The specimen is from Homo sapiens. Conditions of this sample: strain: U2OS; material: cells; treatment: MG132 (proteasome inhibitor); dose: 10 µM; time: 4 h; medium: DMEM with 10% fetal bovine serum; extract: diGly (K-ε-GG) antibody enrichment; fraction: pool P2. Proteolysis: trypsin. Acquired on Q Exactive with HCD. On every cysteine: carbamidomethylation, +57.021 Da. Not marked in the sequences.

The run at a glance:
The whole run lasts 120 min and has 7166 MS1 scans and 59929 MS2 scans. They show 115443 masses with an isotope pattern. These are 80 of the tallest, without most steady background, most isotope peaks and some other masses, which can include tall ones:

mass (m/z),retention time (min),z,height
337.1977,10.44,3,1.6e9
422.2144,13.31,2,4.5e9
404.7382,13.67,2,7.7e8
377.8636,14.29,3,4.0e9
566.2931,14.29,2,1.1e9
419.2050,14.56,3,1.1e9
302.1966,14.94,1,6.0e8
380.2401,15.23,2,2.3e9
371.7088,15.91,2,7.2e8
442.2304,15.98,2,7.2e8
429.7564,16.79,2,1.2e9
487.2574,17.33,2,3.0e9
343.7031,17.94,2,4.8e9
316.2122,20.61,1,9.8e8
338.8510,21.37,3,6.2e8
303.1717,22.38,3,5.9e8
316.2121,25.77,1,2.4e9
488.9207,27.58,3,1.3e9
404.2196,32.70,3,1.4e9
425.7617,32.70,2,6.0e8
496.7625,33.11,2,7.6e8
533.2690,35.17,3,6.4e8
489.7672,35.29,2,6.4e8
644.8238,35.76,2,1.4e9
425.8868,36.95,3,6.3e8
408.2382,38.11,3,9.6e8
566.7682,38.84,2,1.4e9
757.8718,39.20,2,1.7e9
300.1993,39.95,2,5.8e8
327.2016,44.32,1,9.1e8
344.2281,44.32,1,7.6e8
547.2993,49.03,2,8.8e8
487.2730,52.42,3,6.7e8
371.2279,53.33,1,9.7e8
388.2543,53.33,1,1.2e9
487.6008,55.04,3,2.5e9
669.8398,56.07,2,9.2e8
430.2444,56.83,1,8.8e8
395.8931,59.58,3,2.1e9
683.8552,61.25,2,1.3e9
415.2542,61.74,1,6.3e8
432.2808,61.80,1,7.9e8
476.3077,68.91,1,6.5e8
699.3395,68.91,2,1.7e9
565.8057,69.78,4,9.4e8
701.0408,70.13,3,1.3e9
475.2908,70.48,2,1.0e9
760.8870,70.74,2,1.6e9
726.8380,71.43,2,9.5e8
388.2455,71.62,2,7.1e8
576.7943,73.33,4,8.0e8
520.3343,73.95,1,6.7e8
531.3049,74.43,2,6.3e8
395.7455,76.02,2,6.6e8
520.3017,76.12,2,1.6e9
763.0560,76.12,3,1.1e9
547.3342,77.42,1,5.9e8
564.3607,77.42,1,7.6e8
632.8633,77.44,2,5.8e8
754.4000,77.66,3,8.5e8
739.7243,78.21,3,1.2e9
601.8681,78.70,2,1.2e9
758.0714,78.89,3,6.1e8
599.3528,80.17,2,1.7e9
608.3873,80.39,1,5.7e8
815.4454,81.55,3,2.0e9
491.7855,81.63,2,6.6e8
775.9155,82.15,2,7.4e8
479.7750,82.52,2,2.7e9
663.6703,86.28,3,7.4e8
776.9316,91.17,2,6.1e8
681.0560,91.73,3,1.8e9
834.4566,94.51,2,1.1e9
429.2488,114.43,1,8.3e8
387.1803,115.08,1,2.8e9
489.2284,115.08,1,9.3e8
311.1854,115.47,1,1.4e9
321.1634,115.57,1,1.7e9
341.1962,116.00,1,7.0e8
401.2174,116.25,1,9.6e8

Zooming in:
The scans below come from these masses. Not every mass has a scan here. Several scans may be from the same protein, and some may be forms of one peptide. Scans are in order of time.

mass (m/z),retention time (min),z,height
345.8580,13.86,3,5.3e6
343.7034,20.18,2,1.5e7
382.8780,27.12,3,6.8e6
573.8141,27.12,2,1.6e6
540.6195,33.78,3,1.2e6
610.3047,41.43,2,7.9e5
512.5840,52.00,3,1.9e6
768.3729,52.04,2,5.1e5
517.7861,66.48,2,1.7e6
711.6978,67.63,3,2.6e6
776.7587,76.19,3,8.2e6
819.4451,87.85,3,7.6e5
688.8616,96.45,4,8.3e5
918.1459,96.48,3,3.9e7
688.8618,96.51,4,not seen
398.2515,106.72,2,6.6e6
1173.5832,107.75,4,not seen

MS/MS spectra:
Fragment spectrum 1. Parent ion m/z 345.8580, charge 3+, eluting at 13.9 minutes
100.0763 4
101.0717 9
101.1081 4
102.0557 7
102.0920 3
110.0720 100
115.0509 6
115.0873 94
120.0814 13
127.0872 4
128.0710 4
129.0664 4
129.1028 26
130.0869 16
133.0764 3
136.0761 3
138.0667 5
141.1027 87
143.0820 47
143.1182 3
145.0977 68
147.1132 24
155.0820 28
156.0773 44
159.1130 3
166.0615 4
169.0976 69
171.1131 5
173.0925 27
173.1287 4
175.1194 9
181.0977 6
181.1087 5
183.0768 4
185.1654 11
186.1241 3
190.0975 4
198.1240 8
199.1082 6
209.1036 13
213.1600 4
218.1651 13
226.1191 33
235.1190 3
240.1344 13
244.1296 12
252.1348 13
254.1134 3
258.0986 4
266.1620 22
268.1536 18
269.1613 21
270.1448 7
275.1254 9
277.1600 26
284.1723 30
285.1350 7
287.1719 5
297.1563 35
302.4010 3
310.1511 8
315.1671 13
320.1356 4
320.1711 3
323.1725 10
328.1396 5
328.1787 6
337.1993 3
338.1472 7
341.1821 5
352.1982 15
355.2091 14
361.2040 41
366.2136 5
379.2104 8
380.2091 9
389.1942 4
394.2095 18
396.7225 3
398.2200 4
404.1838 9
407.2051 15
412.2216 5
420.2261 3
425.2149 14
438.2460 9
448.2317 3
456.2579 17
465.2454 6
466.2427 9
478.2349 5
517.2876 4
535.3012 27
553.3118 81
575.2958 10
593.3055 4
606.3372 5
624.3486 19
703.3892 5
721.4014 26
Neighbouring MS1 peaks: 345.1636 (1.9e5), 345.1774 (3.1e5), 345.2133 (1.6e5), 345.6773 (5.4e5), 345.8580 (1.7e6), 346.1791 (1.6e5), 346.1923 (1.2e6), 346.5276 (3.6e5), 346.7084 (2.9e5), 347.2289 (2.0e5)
Labelled peaks: imm K 101.1081; imm H 110.0720; a2 115.0873; y1-H2O 129.1028; y1-NH3 130.0869; int AP-CO 141.1027; b2 143.0820; int AT-CO 145.0977; y1 147.1132; int AT-H2O 155.0820; int AP 169.0976; int PT-CO 171.1131; int AT 173.0925; int PT-H2O 181.0977; int AH-CO 181.1087; int PT 199.1082; int AH 209.1036; b3-H2O 226.1191; int APA 240.1344; b3 244.1296; int TAP-H2O 252.1348; y2-H2O 266.1620; y5-H2O++ 268.1536; int TAP 270.1448; y5++ 277.1600; y2 284.1723; a4 287.1719; b4-H2O 297.1563; int TAH 310.1511; b4 315.1671; y3-H2O 337.1993; int ATAP 341.1821; y7-H2O++ 352.1982; y3 355.2091; y7++ 361.2040; b5-H2O 394.2095; y8++ 396.7225; int PTAH 407.2051; b5 412.2216; y4-H2O 438.2460; y4 456.2579; b6-H2O 465.2454; y5-H2O 535.3012; y5 553.3118; int PAPTAH 575.2958; y6-H2O 606.3372; y6 624.3486; y7-H2O 703.3892; y7 721.4014
Suggested sequence: AATAPAPTAHK (0.99)

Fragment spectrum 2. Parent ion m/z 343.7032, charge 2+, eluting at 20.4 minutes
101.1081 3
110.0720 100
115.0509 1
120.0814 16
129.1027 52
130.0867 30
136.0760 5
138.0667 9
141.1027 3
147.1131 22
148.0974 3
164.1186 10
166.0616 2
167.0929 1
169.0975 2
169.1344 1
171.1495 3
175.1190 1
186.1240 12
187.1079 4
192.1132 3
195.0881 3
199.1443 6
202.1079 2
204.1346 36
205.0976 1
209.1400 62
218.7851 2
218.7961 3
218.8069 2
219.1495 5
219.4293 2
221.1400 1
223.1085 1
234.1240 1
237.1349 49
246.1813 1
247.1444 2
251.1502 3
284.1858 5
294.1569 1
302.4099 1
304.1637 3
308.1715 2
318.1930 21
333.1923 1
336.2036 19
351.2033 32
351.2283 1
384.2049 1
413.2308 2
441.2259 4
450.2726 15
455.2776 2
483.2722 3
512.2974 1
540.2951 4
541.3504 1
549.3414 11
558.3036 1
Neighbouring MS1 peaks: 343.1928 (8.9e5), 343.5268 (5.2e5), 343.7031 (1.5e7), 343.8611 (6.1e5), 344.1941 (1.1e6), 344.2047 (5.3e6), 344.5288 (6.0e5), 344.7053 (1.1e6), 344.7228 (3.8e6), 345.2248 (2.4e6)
Labelled peaks: none
Suggested sequence: unidentified

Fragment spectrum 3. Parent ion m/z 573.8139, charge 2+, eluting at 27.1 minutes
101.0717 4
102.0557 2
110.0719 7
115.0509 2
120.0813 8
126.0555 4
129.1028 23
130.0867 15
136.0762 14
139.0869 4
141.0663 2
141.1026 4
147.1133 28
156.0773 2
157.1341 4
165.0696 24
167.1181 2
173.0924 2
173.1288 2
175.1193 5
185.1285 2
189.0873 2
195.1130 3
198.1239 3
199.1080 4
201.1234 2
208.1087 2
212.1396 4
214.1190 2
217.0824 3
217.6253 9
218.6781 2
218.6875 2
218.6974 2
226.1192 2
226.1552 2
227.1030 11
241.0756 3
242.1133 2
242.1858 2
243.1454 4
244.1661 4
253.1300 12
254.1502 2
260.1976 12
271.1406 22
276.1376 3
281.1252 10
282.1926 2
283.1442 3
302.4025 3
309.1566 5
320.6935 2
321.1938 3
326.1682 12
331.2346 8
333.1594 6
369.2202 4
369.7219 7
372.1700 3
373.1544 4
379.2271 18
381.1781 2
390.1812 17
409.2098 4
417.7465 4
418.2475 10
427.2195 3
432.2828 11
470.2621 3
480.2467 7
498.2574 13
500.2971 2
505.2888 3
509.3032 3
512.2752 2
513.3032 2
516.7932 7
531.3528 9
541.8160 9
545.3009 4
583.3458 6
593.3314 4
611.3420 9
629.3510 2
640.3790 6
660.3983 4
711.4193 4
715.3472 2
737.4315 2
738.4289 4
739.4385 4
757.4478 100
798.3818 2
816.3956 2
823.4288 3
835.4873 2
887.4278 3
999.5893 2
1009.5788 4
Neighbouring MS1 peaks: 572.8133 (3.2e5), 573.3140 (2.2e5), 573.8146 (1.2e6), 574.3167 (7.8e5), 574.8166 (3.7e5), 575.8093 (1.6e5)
Labelled peaks: imm E 102.0557; y1-H2O 129.1028; y1-NH3 130.0867; y1 147.1133; y2-H2O 242.1858; y2 260.1976; y3 331.2346; b2-H2O 372.1700; b2-NH3 373.1544; y7++ 379.2271; b2 390.1812; int PEVT 427.2195; y4 432.2828; int PEVTA 498.2574; y8++ 500.2971; y5 531.3528; p-CH4SO++ 541.8160; int PEVTAL 611.3420; y6 660.3983; b5 715.3472; y7-H2O 739.4385; y7 757.4478; b6-H2O 798.3818; b6 816.3956; b7-CH4SO 823.4288; b7 887.4278; y8 999.5893
Suggested sequence: M(ox)K(gg)PEVTALK (0.99)

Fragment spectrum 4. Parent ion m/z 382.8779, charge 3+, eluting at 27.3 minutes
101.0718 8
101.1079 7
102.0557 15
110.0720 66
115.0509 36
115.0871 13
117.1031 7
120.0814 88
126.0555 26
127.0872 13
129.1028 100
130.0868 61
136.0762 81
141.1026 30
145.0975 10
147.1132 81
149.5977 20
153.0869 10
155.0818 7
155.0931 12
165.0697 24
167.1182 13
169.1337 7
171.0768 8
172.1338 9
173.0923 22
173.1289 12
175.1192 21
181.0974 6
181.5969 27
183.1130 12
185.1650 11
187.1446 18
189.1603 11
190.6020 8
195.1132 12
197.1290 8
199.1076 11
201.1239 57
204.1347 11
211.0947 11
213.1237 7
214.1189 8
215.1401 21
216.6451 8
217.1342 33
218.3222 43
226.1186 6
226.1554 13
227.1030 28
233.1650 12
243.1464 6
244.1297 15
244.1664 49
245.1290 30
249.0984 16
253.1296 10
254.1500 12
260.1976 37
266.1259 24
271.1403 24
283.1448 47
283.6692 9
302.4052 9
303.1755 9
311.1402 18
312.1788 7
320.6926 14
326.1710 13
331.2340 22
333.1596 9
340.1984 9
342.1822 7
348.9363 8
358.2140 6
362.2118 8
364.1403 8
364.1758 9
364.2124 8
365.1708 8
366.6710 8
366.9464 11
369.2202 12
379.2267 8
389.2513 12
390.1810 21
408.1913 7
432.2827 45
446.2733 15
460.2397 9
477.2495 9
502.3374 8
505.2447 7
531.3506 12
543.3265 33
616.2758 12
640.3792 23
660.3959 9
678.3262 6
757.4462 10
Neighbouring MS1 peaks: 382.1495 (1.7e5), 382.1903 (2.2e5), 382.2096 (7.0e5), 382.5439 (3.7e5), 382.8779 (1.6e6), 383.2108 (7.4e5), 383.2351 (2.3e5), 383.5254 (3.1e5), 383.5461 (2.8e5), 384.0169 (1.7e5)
Same neutral mass as scan 3, in a different charge state and at about the same time. The peaks in common include scan 3's y1, y2, y3, y4, y5, y6, y7 and y7++.
Labelled peaks: imm K 101.1079; imm E 102.0557; y1-H2O 129.1028; y1-NH3 130.0868; y1 147.1132; y4++ 216.6451; y2 260.1976; y3 331.2340; y7++ 379.2267; b2 390.1810; y4 432.2827; y5 531.3506; b4 616.2758; y6 660.3959; y7 757.4462
Suggested sequence: M(ox)K(gg)PEVTALK (0.99)

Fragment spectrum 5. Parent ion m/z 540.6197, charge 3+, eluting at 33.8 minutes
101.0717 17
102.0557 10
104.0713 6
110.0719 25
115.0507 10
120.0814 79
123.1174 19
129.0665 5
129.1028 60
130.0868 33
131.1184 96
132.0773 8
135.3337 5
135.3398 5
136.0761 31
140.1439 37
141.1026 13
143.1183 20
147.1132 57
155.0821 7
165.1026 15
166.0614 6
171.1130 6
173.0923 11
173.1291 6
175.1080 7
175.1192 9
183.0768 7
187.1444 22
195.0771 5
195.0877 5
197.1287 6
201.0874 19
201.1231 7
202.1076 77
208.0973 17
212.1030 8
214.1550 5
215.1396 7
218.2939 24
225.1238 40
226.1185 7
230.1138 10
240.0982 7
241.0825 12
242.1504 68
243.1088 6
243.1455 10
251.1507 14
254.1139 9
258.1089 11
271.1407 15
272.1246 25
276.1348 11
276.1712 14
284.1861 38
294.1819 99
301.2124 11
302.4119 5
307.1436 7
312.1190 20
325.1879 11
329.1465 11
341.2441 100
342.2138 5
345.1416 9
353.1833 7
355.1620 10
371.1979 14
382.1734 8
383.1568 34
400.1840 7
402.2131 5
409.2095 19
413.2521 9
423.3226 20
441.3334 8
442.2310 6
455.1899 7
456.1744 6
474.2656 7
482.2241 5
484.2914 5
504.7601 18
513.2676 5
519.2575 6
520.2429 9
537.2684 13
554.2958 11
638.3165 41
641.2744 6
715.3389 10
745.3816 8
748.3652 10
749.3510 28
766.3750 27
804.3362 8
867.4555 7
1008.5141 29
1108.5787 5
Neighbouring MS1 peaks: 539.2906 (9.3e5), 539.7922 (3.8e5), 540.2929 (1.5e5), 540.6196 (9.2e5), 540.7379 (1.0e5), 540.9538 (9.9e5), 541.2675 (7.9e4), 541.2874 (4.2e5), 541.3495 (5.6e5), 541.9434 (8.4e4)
Labelled peaks: imm Q 101.0717; imm E 102.0557; imm F 120.0814; y1-H2O 129.1028; y1-NH3 130.0868; y1 147.1132; a2 214.1550; b2-NH3 225.1238; b2 242.1504; int EAA-H2O 254.1139; int EAA 272.1246; y2-H2O 276.1712; y2 294.1819; int QEA 329.1465; int TQD 345.1416; b3-H2O 353.1833; b3 371.1979; int QEAA 400.1840; y3 409.2095; int AVK(gg) 413.2521; b4 442.2310; int AAVK(gg) 484.2914; y7++ 504.7601; b5 513.2676; y4-H2O 519.2575; y4-NH3 520.2429; y4 537.2684; y8++ 554.2958; y5 638.3165; y6-H2O 748.3652; y6-NH3 749.3510; y6 766.3750; y7 1008.5141
Suggested sequence: LQEAAVK(gg)QTQDFK (0.99)

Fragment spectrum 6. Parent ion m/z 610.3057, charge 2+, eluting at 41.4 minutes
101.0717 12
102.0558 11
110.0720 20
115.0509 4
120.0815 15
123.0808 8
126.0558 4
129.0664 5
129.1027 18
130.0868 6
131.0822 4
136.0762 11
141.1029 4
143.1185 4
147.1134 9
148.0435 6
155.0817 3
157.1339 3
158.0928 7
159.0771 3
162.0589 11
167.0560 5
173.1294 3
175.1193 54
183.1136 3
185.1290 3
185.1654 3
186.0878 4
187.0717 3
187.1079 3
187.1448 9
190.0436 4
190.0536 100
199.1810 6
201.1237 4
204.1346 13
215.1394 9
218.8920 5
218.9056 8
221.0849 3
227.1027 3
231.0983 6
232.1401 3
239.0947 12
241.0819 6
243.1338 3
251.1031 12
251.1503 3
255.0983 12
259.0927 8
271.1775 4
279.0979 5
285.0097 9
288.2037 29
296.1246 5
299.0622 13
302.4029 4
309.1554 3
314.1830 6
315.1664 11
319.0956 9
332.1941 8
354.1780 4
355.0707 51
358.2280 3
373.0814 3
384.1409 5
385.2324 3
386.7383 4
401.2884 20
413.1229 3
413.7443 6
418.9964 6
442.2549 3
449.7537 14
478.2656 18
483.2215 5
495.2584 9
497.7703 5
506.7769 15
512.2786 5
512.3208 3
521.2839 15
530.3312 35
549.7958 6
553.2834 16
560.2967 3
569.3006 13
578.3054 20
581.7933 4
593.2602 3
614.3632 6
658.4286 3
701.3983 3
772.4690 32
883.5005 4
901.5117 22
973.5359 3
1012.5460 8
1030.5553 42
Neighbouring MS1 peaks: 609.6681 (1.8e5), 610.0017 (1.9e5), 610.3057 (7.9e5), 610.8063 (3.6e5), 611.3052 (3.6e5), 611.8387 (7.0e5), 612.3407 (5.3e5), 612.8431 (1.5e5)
Labelled peaks: imm E 102.0558; y1-NH3 158.0928; a1 162.0589; y1 175.1193; b1 190.0536; b2-CH4SO 255.0983; y2-NH3 271.1775; y2 288.2037; b2 319.0956; b3-CH4SO 384.1409; y5++ 386.7383; y3 401.2884; y6-H2O++ 442.2549; y7-H2O++ 506.7769; y4-H2O 512.3208; y4 530.3312; p-CH4SO++ 578.3054; y5 772.4690; y6-H2O 883.5005; y6 901.5117; y7-H2O 1012.5460; y7 1030.5553
Suggested sequence: (ac)-M(ox)EEK(gg)EILR (0.99)

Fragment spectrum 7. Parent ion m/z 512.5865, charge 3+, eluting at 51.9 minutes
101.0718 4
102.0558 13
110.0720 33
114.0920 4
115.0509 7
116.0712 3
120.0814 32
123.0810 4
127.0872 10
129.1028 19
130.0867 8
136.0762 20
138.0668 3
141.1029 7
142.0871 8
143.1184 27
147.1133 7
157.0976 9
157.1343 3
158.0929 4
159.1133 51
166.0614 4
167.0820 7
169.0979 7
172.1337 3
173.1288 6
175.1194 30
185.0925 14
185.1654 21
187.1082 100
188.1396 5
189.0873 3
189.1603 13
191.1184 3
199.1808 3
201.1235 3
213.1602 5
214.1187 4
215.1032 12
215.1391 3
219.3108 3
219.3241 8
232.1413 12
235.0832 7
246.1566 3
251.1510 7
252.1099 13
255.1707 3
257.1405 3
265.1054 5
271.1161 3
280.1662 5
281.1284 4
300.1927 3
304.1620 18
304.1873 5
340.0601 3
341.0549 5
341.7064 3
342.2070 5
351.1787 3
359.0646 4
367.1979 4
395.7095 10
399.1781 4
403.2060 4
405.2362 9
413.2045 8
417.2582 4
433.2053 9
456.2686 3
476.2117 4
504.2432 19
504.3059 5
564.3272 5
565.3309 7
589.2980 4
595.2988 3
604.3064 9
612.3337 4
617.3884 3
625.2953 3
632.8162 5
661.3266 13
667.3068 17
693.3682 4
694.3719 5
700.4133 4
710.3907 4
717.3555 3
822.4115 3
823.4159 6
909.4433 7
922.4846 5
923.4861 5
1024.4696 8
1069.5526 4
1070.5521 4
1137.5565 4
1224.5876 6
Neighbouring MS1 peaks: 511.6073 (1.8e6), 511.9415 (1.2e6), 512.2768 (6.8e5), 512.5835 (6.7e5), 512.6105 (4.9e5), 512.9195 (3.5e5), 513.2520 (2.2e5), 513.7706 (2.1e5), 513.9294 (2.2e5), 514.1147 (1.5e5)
Labelled peaks: imm E 102.0558; imm Y 136.0762; y1-NH3 158.0929; y1 175.1194; a2 187.1082; b2 215.1032; y2 304.1620; int PSLD 413.2045; y3 433.2053; y4 504.2432; y10++ 661.3266; y5 667.3068; y6 909.4433; y7 1024.4696; y8 1137.5565; y9 1224.5876
Suggested sequence: DVPSLDK(gg)YAEER (0.90)

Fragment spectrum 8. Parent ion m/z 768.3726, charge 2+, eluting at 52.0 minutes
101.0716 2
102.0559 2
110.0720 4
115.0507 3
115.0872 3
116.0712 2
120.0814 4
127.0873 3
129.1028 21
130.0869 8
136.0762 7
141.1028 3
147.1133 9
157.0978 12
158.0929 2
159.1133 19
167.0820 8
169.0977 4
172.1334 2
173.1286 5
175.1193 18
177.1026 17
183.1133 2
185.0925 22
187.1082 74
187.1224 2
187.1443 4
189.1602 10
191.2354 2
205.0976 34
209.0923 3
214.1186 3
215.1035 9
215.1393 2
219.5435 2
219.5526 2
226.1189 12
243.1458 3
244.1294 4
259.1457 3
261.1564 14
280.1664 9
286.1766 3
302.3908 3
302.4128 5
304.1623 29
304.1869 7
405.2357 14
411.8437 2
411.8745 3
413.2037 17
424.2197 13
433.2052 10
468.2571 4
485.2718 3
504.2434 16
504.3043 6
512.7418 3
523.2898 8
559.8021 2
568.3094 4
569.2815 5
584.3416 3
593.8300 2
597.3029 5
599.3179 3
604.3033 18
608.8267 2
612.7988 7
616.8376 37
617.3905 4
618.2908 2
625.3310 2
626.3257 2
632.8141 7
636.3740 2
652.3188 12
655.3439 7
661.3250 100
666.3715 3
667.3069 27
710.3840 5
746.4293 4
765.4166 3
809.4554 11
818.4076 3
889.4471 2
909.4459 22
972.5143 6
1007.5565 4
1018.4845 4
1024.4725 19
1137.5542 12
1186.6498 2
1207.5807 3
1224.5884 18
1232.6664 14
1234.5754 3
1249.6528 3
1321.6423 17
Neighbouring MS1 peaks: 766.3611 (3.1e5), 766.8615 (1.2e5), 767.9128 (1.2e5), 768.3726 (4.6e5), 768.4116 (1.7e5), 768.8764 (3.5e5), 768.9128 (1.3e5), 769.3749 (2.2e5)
The same neutral mass as scan 7, in a different charge state and at about the same time. The peaks in common include that scan's y3, y4, y5, y6, y7, y8, y9 and y10++.
Labelled peaks: imm E 102.0559; imm Y 136.0762; int PS-CO 157.0978; y1-NH3 158.0929; int PS-H2O 167.0820; y1 175.1193; int PS 185.0925; a2 187.1082; b2 215.1035; y2 304.1623; int PSLD 413.2037; y3 433.2052; y4 504.2434; y7++ 512.7418; y8++ 569.2815; y9++ 612.7988; y10-H2O++ 652.3188; int PSLDK(gg) 655.3439; y10++ 661.3250; y5 667.3069; int PSLDK(gg)Y 818.4076; y6 909.4459; y7 1024.4725; y8 1137.5542; y9 1224.5884; y10 1321.6423
Suggested sequence: DVPSLDK(gg)YAEER (0.99)

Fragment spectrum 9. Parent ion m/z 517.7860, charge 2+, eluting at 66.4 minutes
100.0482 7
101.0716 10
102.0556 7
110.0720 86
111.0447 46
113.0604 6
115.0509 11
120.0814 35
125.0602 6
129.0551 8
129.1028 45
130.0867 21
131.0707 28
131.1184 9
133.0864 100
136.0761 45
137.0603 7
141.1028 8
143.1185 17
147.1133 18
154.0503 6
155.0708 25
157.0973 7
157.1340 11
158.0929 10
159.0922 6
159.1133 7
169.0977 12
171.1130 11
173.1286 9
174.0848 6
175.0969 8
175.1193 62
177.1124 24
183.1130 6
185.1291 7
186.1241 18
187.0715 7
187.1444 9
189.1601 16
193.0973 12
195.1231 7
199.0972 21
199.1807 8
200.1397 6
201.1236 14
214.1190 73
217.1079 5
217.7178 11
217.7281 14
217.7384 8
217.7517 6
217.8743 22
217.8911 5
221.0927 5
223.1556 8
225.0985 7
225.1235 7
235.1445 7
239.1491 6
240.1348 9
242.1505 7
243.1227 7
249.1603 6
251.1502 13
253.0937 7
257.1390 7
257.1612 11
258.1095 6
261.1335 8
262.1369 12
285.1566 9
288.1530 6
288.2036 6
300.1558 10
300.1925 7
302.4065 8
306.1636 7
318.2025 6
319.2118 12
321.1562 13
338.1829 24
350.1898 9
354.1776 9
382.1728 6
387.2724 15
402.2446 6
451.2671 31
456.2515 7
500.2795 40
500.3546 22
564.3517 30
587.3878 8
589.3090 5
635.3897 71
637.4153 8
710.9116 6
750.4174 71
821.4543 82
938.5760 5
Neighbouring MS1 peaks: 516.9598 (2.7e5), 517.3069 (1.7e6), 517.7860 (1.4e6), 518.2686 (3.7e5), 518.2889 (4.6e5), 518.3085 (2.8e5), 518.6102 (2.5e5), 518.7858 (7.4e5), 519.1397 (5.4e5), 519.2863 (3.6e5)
Labelled peaks: b2 115.0509; imm Y 136.0761; y1-NH3 158.0929; y1 175.1193; a3 186.1241; b3 214.1190; a4 257.1612; int ADA 258.1095; b4 285.1566; int DAL 300.1558; y2-NH3 321.1562; y2 338.1829; b5-H2O 382.1728; y3 451.2671; y4 564.3517; y5 635.3897; y6 750.4174; y7 821.4543
Suggested sequence: GGVADALLYR (0.99)

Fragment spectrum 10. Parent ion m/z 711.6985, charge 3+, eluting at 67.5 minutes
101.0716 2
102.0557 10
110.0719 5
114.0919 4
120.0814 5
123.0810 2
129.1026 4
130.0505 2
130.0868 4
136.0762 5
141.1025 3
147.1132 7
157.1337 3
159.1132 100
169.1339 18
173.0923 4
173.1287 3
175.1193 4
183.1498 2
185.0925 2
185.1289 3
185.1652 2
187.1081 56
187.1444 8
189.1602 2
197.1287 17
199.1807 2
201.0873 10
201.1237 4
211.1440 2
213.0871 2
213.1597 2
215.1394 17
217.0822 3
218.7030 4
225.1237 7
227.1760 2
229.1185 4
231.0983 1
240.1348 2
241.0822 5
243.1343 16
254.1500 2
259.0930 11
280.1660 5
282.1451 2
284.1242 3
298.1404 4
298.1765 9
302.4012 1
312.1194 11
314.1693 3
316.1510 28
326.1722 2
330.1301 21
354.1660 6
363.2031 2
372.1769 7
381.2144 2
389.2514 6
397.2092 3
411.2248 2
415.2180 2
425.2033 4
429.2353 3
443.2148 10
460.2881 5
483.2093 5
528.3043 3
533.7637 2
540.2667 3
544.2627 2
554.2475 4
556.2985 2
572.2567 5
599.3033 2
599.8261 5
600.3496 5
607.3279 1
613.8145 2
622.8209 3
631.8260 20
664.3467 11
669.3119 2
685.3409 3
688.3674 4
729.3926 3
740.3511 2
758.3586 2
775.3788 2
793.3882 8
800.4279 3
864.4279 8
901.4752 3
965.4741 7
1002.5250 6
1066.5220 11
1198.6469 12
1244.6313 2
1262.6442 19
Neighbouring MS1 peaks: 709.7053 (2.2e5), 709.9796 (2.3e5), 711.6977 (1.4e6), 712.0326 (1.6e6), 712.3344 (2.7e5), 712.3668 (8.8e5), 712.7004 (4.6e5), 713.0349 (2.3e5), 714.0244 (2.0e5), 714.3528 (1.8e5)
Labelled peaks: imm E 102.0557; y1-H2O 129.1026; y1-NH3 130.0868; y1 147.1132; int AL-CO 157.1337; a2 159.1132; int PV-CO 169.1339; int TA 173.0923; int VT-CO 173.1287; int LP-CO 183.1498; int AL 185.1289; b2 187.1081; int PV 197.1287; int EA 201.0873; int VT 201.1237; int LP 211.1440; int EL-CO 215.1394; int EL-H2O 225.1237; int VE 229.1185; int EE-CO 231.0983; int EE-H2O 241.0822; int EL 243.1343; int EE 259.0930; int PVT-H2O 280.1660; b3-H2O 298.1404; int PVT 298.1765; int EEA-H2O 312.1194; int EAL 314.1693; b3 316.1510; int EEA 330.1301; int ELE-H2O 354.1660; int ELE 372.1769; y2 389.2514; b4-H2O 411.2248; b4 429.2353; int LEEA 443.2148; y3 460.2881; y9++ 533.7637; b5-H2O 540.2667; int PVTTAE 599.3033; y11-CH4SO++ 599.8261; y5-CH4SO 600.3496; y4 607.3279; y11-H2O++ 622.8209; y11++ 631.8260; y5 664.3467; b6-H2O 669.3119; y12++ 688.3674; y6-CH4SO 729.3926; b7-H2O 740.3511; b7 758.3586; y6-H2O 775.3788; y6 793.3882; y7-CH4SO 800.4279; y7 864.4279; y8-CH4SO 901.4752; y8 965.4741; y9-CH4SO 1002.5250; y9 1066.5220; y11-CH4SO 1198.6469; y11-H2O 1244.6313; y11 1262.6442
Suggested sequence: SVELEEALPVTTAEGM(ox)AK(gg)K (0.99)

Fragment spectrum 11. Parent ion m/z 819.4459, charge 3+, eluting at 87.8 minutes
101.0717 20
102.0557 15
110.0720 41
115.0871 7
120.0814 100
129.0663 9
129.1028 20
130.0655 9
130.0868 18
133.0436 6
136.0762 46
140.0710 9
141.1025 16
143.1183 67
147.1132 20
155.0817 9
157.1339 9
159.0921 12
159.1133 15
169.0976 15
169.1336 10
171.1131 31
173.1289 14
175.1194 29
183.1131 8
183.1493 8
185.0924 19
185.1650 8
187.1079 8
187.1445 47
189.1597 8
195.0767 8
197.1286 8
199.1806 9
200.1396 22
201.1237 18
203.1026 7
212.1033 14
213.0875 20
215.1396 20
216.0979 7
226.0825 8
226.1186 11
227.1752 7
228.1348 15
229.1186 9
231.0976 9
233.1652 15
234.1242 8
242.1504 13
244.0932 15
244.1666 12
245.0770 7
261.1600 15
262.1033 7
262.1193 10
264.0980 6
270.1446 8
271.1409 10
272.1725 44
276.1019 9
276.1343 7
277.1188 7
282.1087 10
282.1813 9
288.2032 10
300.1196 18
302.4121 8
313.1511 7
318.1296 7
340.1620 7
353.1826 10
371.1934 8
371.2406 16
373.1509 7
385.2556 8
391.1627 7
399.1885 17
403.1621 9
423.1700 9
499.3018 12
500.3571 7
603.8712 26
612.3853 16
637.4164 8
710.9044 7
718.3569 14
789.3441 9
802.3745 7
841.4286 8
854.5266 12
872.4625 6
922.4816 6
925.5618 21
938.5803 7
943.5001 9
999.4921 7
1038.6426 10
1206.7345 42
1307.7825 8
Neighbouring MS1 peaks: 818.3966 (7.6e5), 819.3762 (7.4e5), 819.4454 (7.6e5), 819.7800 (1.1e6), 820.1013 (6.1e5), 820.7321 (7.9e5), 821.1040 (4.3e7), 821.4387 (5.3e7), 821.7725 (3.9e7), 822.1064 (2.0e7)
Labelled peaks: imm Q 101.0717; a1 102.0557; imm F 120.0814; y1 175.1194; a2 203.1026; b2-H2O 213.0875; b2 231.0976; int LGA 242.1504; int TPA 270.1446; y2 272.1725; int PAL 282.1813; b3-H2O 300.1196; b3 318.1296; int ATTP 371.1934; y3 371.2406; int ENF-H2O 373.1509; int ENF 391.1627; b4-H2O 399.1885; y4 499.3018; y10++ 603.8712; y5 612.3853; b7-H2O 789.3441; y6 854.5266; y7 925.5618; y8 1038.6426; y10 1206.7345; y11 1307.7825
Suggested sequence: ETSVENFLGATTPALAK(gg)LQVPR (0.99)

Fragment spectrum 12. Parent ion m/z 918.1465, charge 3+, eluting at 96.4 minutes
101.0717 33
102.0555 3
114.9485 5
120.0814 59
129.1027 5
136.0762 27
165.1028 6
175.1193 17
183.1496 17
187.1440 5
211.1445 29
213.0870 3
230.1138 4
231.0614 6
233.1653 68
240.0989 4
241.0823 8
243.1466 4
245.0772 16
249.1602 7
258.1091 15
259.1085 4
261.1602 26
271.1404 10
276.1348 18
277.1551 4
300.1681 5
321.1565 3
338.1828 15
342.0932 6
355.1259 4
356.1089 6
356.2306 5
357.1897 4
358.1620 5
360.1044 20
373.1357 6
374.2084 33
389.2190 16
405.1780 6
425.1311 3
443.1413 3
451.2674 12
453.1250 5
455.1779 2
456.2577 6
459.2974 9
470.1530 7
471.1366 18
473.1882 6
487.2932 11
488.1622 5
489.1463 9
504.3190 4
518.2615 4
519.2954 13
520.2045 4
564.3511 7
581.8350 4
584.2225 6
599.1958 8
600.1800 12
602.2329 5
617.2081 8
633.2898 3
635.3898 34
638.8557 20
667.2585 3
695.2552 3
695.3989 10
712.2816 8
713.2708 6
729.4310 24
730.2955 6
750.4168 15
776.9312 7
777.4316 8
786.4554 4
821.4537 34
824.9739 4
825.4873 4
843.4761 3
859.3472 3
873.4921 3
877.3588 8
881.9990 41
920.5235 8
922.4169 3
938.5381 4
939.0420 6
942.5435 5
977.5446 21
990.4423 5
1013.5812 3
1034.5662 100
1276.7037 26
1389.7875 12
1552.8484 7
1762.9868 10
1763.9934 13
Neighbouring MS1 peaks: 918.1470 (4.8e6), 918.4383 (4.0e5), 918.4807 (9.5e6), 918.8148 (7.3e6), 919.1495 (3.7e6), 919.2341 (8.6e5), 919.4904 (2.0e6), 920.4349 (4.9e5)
Against scan 9, the neutral mass is about 1717.86 Da heavier. Recurring here: that scan's y1, y2, y3, y4, y5, y6 and y7.
Labelled peaks: imm Q 101.0717; imm E 102.0555; imm F 120.0814; imm Y 136.0762; y1 175.1193; int IP-CO 183.1496; int IP 211.1445; int QE-CO 230.1138; int DD 231.0614; a2 233.1653; int QE-H2O 240.0989; b2-H2O 243.1466; int ED 245.0772; int LY-CO 249.1602; int QE 258.1091; b2 261.1602; int FQ 276.1348; int LY 277.1551; int K(gg)G 300.1681; y2-NH3 321.1565; y2 338.1828; int EDD-H2O 342.0932; int QED-H2O 355.1259; int LK(gg) 356.2306; int K(gg)GG 357.1897; int DEI 358.1620; int EDD 360.1044; int QED 373.1357; int PLY 374.2084; b3 389.2190; int FQE 405.1780; y3 451.2674; int K(gg)GGV 456.2577; int DDEI 473.1882; int IPLY 487.2932; int QEDD 488.1622; int EDDE 489.1463; b4 518.2615; int YLK(gg) 519.2954; int FQED 520.2045; y4 564.3511; b5 633.2898; y5 635.3898; y11++ 638.8557; y12++ 695.3989; int PLYLK(gg) 729.4310; y6 750.4168; y13++ 776.9312; y13++ isotope 777.4316; int PLYLK(gg)G 786.4554; y7 821.4537; b7-H2O 859.3472; y15-NH3++ 873.4921; b7 877.3588; y15++ 881.9990; y8 920.5235; y16++ 938.5381; y16++ isotope 939.0420; y9 977.5446; b8 990.4423; y10 1034.5662; y11 1276.7037; y12 1389.7875; y13 1552.8484; y15 1762.9868; y15 isotope 1763.9934
Suggested sequence: LFQEDDEIPLYLK(gg)GGVADALLYR (0.99)

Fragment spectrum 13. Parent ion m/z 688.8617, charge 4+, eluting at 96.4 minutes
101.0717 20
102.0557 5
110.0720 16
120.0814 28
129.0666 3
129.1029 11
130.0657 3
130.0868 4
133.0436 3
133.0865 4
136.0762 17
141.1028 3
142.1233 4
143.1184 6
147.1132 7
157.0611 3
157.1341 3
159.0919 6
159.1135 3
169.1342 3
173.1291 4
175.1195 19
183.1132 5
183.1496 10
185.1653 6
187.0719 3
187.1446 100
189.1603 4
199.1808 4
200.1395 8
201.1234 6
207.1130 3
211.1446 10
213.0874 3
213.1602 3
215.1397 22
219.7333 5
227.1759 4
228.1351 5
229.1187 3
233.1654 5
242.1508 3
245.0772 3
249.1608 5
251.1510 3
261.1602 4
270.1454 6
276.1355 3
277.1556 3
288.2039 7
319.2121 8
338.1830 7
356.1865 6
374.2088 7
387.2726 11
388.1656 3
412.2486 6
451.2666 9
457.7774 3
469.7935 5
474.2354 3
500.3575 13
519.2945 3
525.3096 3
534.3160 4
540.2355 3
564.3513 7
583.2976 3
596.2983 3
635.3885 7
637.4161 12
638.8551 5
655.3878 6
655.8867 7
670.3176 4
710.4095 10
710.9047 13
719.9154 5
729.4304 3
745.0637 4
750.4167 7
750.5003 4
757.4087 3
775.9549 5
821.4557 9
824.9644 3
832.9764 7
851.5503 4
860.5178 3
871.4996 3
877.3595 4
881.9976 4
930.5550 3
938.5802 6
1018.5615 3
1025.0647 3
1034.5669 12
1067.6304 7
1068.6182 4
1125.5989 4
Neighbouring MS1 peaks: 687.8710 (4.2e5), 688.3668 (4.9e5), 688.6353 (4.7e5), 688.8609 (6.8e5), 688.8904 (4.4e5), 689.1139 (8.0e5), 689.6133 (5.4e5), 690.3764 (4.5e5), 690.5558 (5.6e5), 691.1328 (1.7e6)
Same neutral mass as scan 12, at another charge and at about the same time. The peaks in common include scan 12's y3, y4, y5, y6, y7, y10, y11++ and y15++.
Labelled peaks: imm Q 101.0717; imm E 102.0557; imm F 120.0814; imm Y 136.0762; y1 175.1195; int GVA 228.1351; a2 233.1654; b2 261.1602; y2 338.1830; int PLY 374.2088; y3 451.2666; int YLK(gg) 519.2945; y4 564.3513; y5 635.3885; y11++ 638.8551; int PLYLK(gg) 729.4304; y6 750.4167; y7 821.4557; y14-NH3++ 824.9644; b7 877.3595; y15++ 881.9976; y10 1034.5669
Suggested sequence: LFQEDDEIPLYLK(gg)GGVADALLYR (0.99)

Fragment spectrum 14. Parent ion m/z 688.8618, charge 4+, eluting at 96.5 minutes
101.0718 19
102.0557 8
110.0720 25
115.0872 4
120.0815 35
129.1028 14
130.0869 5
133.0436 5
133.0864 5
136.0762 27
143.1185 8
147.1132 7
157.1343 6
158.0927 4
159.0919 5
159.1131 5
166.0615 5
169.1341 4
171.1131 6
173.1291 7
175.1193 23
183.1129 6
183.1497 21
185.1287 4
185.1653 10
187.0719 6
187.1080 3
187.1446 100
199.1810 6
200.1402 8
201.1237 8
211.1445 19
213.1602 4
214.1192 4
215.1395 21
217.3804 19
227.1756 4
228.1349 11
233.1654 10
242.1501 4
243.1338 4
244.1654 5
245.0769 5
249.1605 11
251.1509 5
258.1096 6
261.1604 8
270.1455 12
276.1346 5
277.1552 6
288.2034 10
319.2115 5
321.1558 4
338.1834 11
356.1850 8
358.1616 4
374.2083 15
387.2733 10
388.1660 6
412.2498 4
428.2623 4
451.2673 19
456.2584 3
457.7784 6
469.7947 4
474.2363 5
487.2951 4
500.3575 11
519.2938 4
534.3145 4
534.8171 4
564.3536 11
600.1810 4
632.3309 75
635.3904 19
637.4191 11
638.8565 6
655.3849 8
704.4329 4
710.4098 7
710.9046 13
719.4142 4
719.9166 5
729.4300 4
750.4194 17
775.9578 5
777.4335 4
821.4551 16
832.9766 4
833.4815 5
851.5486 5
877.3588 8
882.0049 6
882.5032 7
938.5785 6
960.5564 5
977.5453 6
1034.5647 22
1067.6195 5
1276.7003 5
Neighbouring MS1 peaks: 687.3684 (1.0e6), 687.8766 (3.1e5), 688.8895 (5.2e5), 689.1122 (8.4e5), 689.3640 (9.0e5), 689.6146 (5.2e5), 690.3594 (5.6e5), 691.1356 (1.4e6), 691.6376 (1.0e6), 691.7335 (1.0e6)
Same precursor as scan 13 and at about the same time. Shared peaks include scan 13's y3, y4, y5, y6, y7, y10, y11++ and y15++.
Labelled peaks: imm Q 101.0718; imm E 102.0557; imm F 120.0815; imm Y 136.0762; y1-NH3 158.0927; y1 175.1193; int GGV 214.1192; int GVA 228.1349; a2 233.1654; int ADA 258.1096; b2 261.1604; y2-NH3 321.1558; y2 338.1834; int DEI 358.1616; int PLY 374.2083; y3 451.2673; int K(gg)GGV 456.2584; int IPLY 487.2951; int YLK(gg) 519.2938; y4 564.3536; y5 635.3904; y11++ 638.8565; int PLYLK(gg) 729.4300; y6 750.4194; y7 821.4551; y14++ 833.4815; b7 877.3588; y15++ 882.0049; y15++ isotope 882.5032; y9 977.5453; y10 1034.5647; y11 1276.7003
Suggested sequence: LFQEDDEIPLYLK(gg)GGVADALLYR (0.99)

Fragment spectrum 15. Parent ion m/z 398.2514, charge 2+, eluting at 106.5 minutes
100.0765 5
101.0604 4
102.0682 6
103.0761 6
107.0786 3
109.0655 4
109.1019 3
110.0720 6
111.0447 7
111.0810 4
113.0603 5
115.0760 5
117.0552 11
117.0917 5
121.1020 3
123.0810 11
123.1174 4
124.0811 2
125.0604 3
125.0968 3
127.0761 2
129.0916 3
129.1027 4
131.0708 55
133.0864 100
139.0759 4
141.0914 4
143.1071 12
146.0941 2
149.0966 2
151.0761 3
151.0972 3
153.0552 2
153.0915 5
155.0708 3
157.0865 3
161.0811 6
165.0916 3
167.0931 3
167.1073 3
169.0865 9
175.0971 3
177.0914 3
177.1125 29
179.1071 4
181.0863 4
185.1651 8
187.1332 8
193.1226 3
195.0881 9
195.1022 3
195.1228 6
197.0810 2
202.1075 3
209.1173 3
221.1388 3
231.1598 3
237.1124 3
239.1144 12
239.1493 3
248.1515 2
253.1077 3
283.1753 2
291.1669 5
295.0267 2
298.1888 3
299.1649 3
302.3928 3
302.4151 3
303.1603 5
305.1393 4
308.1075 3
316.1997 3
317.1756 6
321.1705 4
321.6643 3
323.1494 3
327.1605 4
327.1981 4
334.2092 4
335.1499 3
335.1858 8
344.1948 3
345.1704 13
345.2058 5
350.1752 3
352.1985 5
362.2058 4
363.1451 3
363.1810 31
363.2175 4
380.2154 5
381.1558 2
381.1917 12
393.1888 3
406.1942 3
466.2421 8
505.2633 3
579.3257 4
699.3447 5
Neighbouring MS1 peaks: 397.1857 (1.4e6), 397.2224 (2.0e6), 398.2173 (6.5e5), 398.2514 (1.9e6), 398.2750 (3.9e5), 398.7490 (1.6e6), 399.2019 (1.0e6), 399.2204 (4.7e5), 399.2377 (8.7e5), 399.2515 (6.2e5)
Labelled peaks: none
Suggested sequence: unknown

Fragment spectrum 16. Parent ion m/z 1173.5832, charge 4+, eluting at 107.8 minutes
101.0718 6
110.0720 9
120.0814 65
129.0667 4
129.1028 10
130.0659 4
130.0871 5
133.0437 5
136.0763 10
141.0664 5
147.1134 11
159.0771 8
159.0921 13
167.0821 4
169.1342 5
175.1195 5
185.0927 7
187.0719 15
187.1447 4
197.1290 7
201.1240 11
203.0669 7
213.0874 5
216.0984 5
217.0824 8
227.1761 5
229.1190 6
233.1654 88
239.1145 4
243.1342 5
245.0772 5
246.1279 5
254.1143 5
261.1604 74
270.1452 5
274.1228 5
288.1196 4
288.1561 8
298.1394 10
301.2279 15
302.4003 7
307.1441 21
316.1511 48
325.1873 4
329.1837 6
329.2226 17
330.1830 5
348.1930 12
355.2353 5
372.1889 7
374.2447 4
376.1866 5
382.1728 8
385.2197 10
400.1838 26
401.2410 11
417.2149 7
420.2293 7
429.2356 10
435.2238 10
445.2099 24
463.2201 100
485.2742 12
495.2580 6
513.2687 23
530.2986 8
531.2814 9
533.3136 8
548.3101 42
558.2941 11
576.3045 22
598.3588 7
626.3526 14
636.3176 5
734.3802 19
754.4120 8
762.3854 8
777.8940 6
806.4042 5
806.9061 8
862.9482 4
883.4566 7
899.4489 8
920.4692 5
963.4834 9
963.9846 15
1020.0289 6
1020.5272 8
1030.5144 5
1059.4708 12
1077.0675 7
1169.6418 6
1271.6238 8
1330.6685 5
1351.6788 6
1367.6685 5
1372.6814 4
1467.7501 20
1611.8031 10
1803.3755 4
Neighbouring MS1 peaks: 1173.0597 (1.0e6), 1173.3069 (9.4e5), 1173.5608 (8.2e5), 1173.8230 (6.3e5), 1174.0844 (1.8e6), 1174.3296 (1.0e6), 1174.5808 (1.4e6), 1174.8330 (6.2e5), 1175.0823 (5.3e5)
Labelled peaks: imm Q 101.0718; imm H 110.0720; imm F 120.0814; y1-H2O 129.1028; y1-NH3 130.0871; imm C(cam) 133.0437; y1 147.1134; imm W 159.0921; int PS-H2O 167.0821; int PV-CO 169.1342; int PS 185.0927; int PV 197.1290; int LS 201.1240; int SD 203.0669; int SQ 216.0984; int IL 227.1761; int DI 229.1190; a2 233.1654; int EI 243.1342; int LC-CO 246.1279; b2 261.1604; int LC 274.1228; int LSD-H2O 298.1394; y2 307.1441; int LSD 316.1511; int SQI 329.1837; b3-H2O 330.1830; b3 348.1930; int QIL 355.2353; int K(gg)E 372.1889; int PSSQ 400.1838; y3 420.2293; int LSDI 429.2356; a4 435.2238; b4-H2O 445.2099; b4 463.2201; int K(gg)EI 485.2742; int PSSQI 513.2687; y4 533.3136; a5 548.3101; b5-H2O 558.2941; b5 576.3045; int K(gg)EIL 598.3588; int PSSQIL 626.3526; y10++ 636.3176; y12++ 734.3802; y6 762.3854; y13++ 777.8940; y14++ 806.4042; y14++ isotope 806.9061; y15++ 862.9482; y7 899.4489; y17++ 963.4834; y17++ isotope 963.9846; y18++ 1020.0289; y18++ isotope 1020.5272; y8 1059.4708; y10 1271.6238; y34+++ 1372.6814; y12 1467.7501; y14 1611.8031
Suggested sequence: FLSDIPSSQILQEEM(ox)TWM(ox)K(gg)EILSNLGSPVVLCHNDLLCK (0.90)

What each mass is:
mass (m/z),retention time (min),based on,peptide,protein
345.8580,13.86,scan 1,AATAPAPTAHK,H1-10
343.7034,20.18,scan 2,not assigned,-
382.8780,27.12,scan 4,M(ox)K(gg)PEVTALK,ETNK1
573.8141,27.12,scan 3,M(ox)K(gg)PEVTALK,ETNK1
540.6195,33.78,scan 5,LQEAAVK(gg)QTQDFK,ICE1
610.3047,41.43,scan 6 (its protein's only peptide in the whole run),(ac)-M(ox)EEK(gg)EILR,ZC3H3 (rests on one peptide)
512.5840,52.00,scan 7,DVPSLDK(gg)YAEER,GTF2H4
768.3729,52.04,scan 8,DVPSLDK(gg)YAEER,GTF2H4
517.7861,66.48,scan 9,GGVADALLYR,COX7A2
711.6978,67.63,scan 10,SVELEEALPVTTAEGM(ox)AK(gg)K,H1-10
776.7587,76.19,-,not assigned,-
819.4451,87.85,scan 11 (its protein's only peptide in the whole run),ETSVENFLGATTPALAK(gg)LQVPR,STYK1 (rests on one peptide)
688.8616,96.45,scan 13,LFQEDDEIPLYLK(gg)GGVADALLYR,COX7A2
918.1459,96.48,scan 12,LFQEDDEIPLYLK(gg)GGVADALLYR,COX7A2
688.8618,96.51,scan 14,LFQEDDEIPLYLK(gg)GGVADALLYR,COX7A2
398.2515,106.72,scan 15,not assigned,-
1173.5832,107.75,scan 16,FLSDIPSSQILQEEM(ox)TWM(ox)K(gg)EILSNLGSPVVLCHNDLLCK,ETNK1

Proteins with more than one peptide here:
- Scans 1 and 10: 2 peptides of Histone H1.10 (H1-10, Q92522). These scans cover residues 2-20 and 133-143 of its 213 residues.
- Scans 3, 4 and 16: 2 peptides of Ethanolamine kinase 1 (ETNK1, Q9HBU6). These scans cover residues 276-314 and 441-449 of its 452 residues.
- Scans 9, 12, 13 and 14: 2 peptides of Cytochrome c oxidase subunit 7A2, mitochondrial (COX7A2, P14406). These scans cover residues 34-56 of its 83 residues.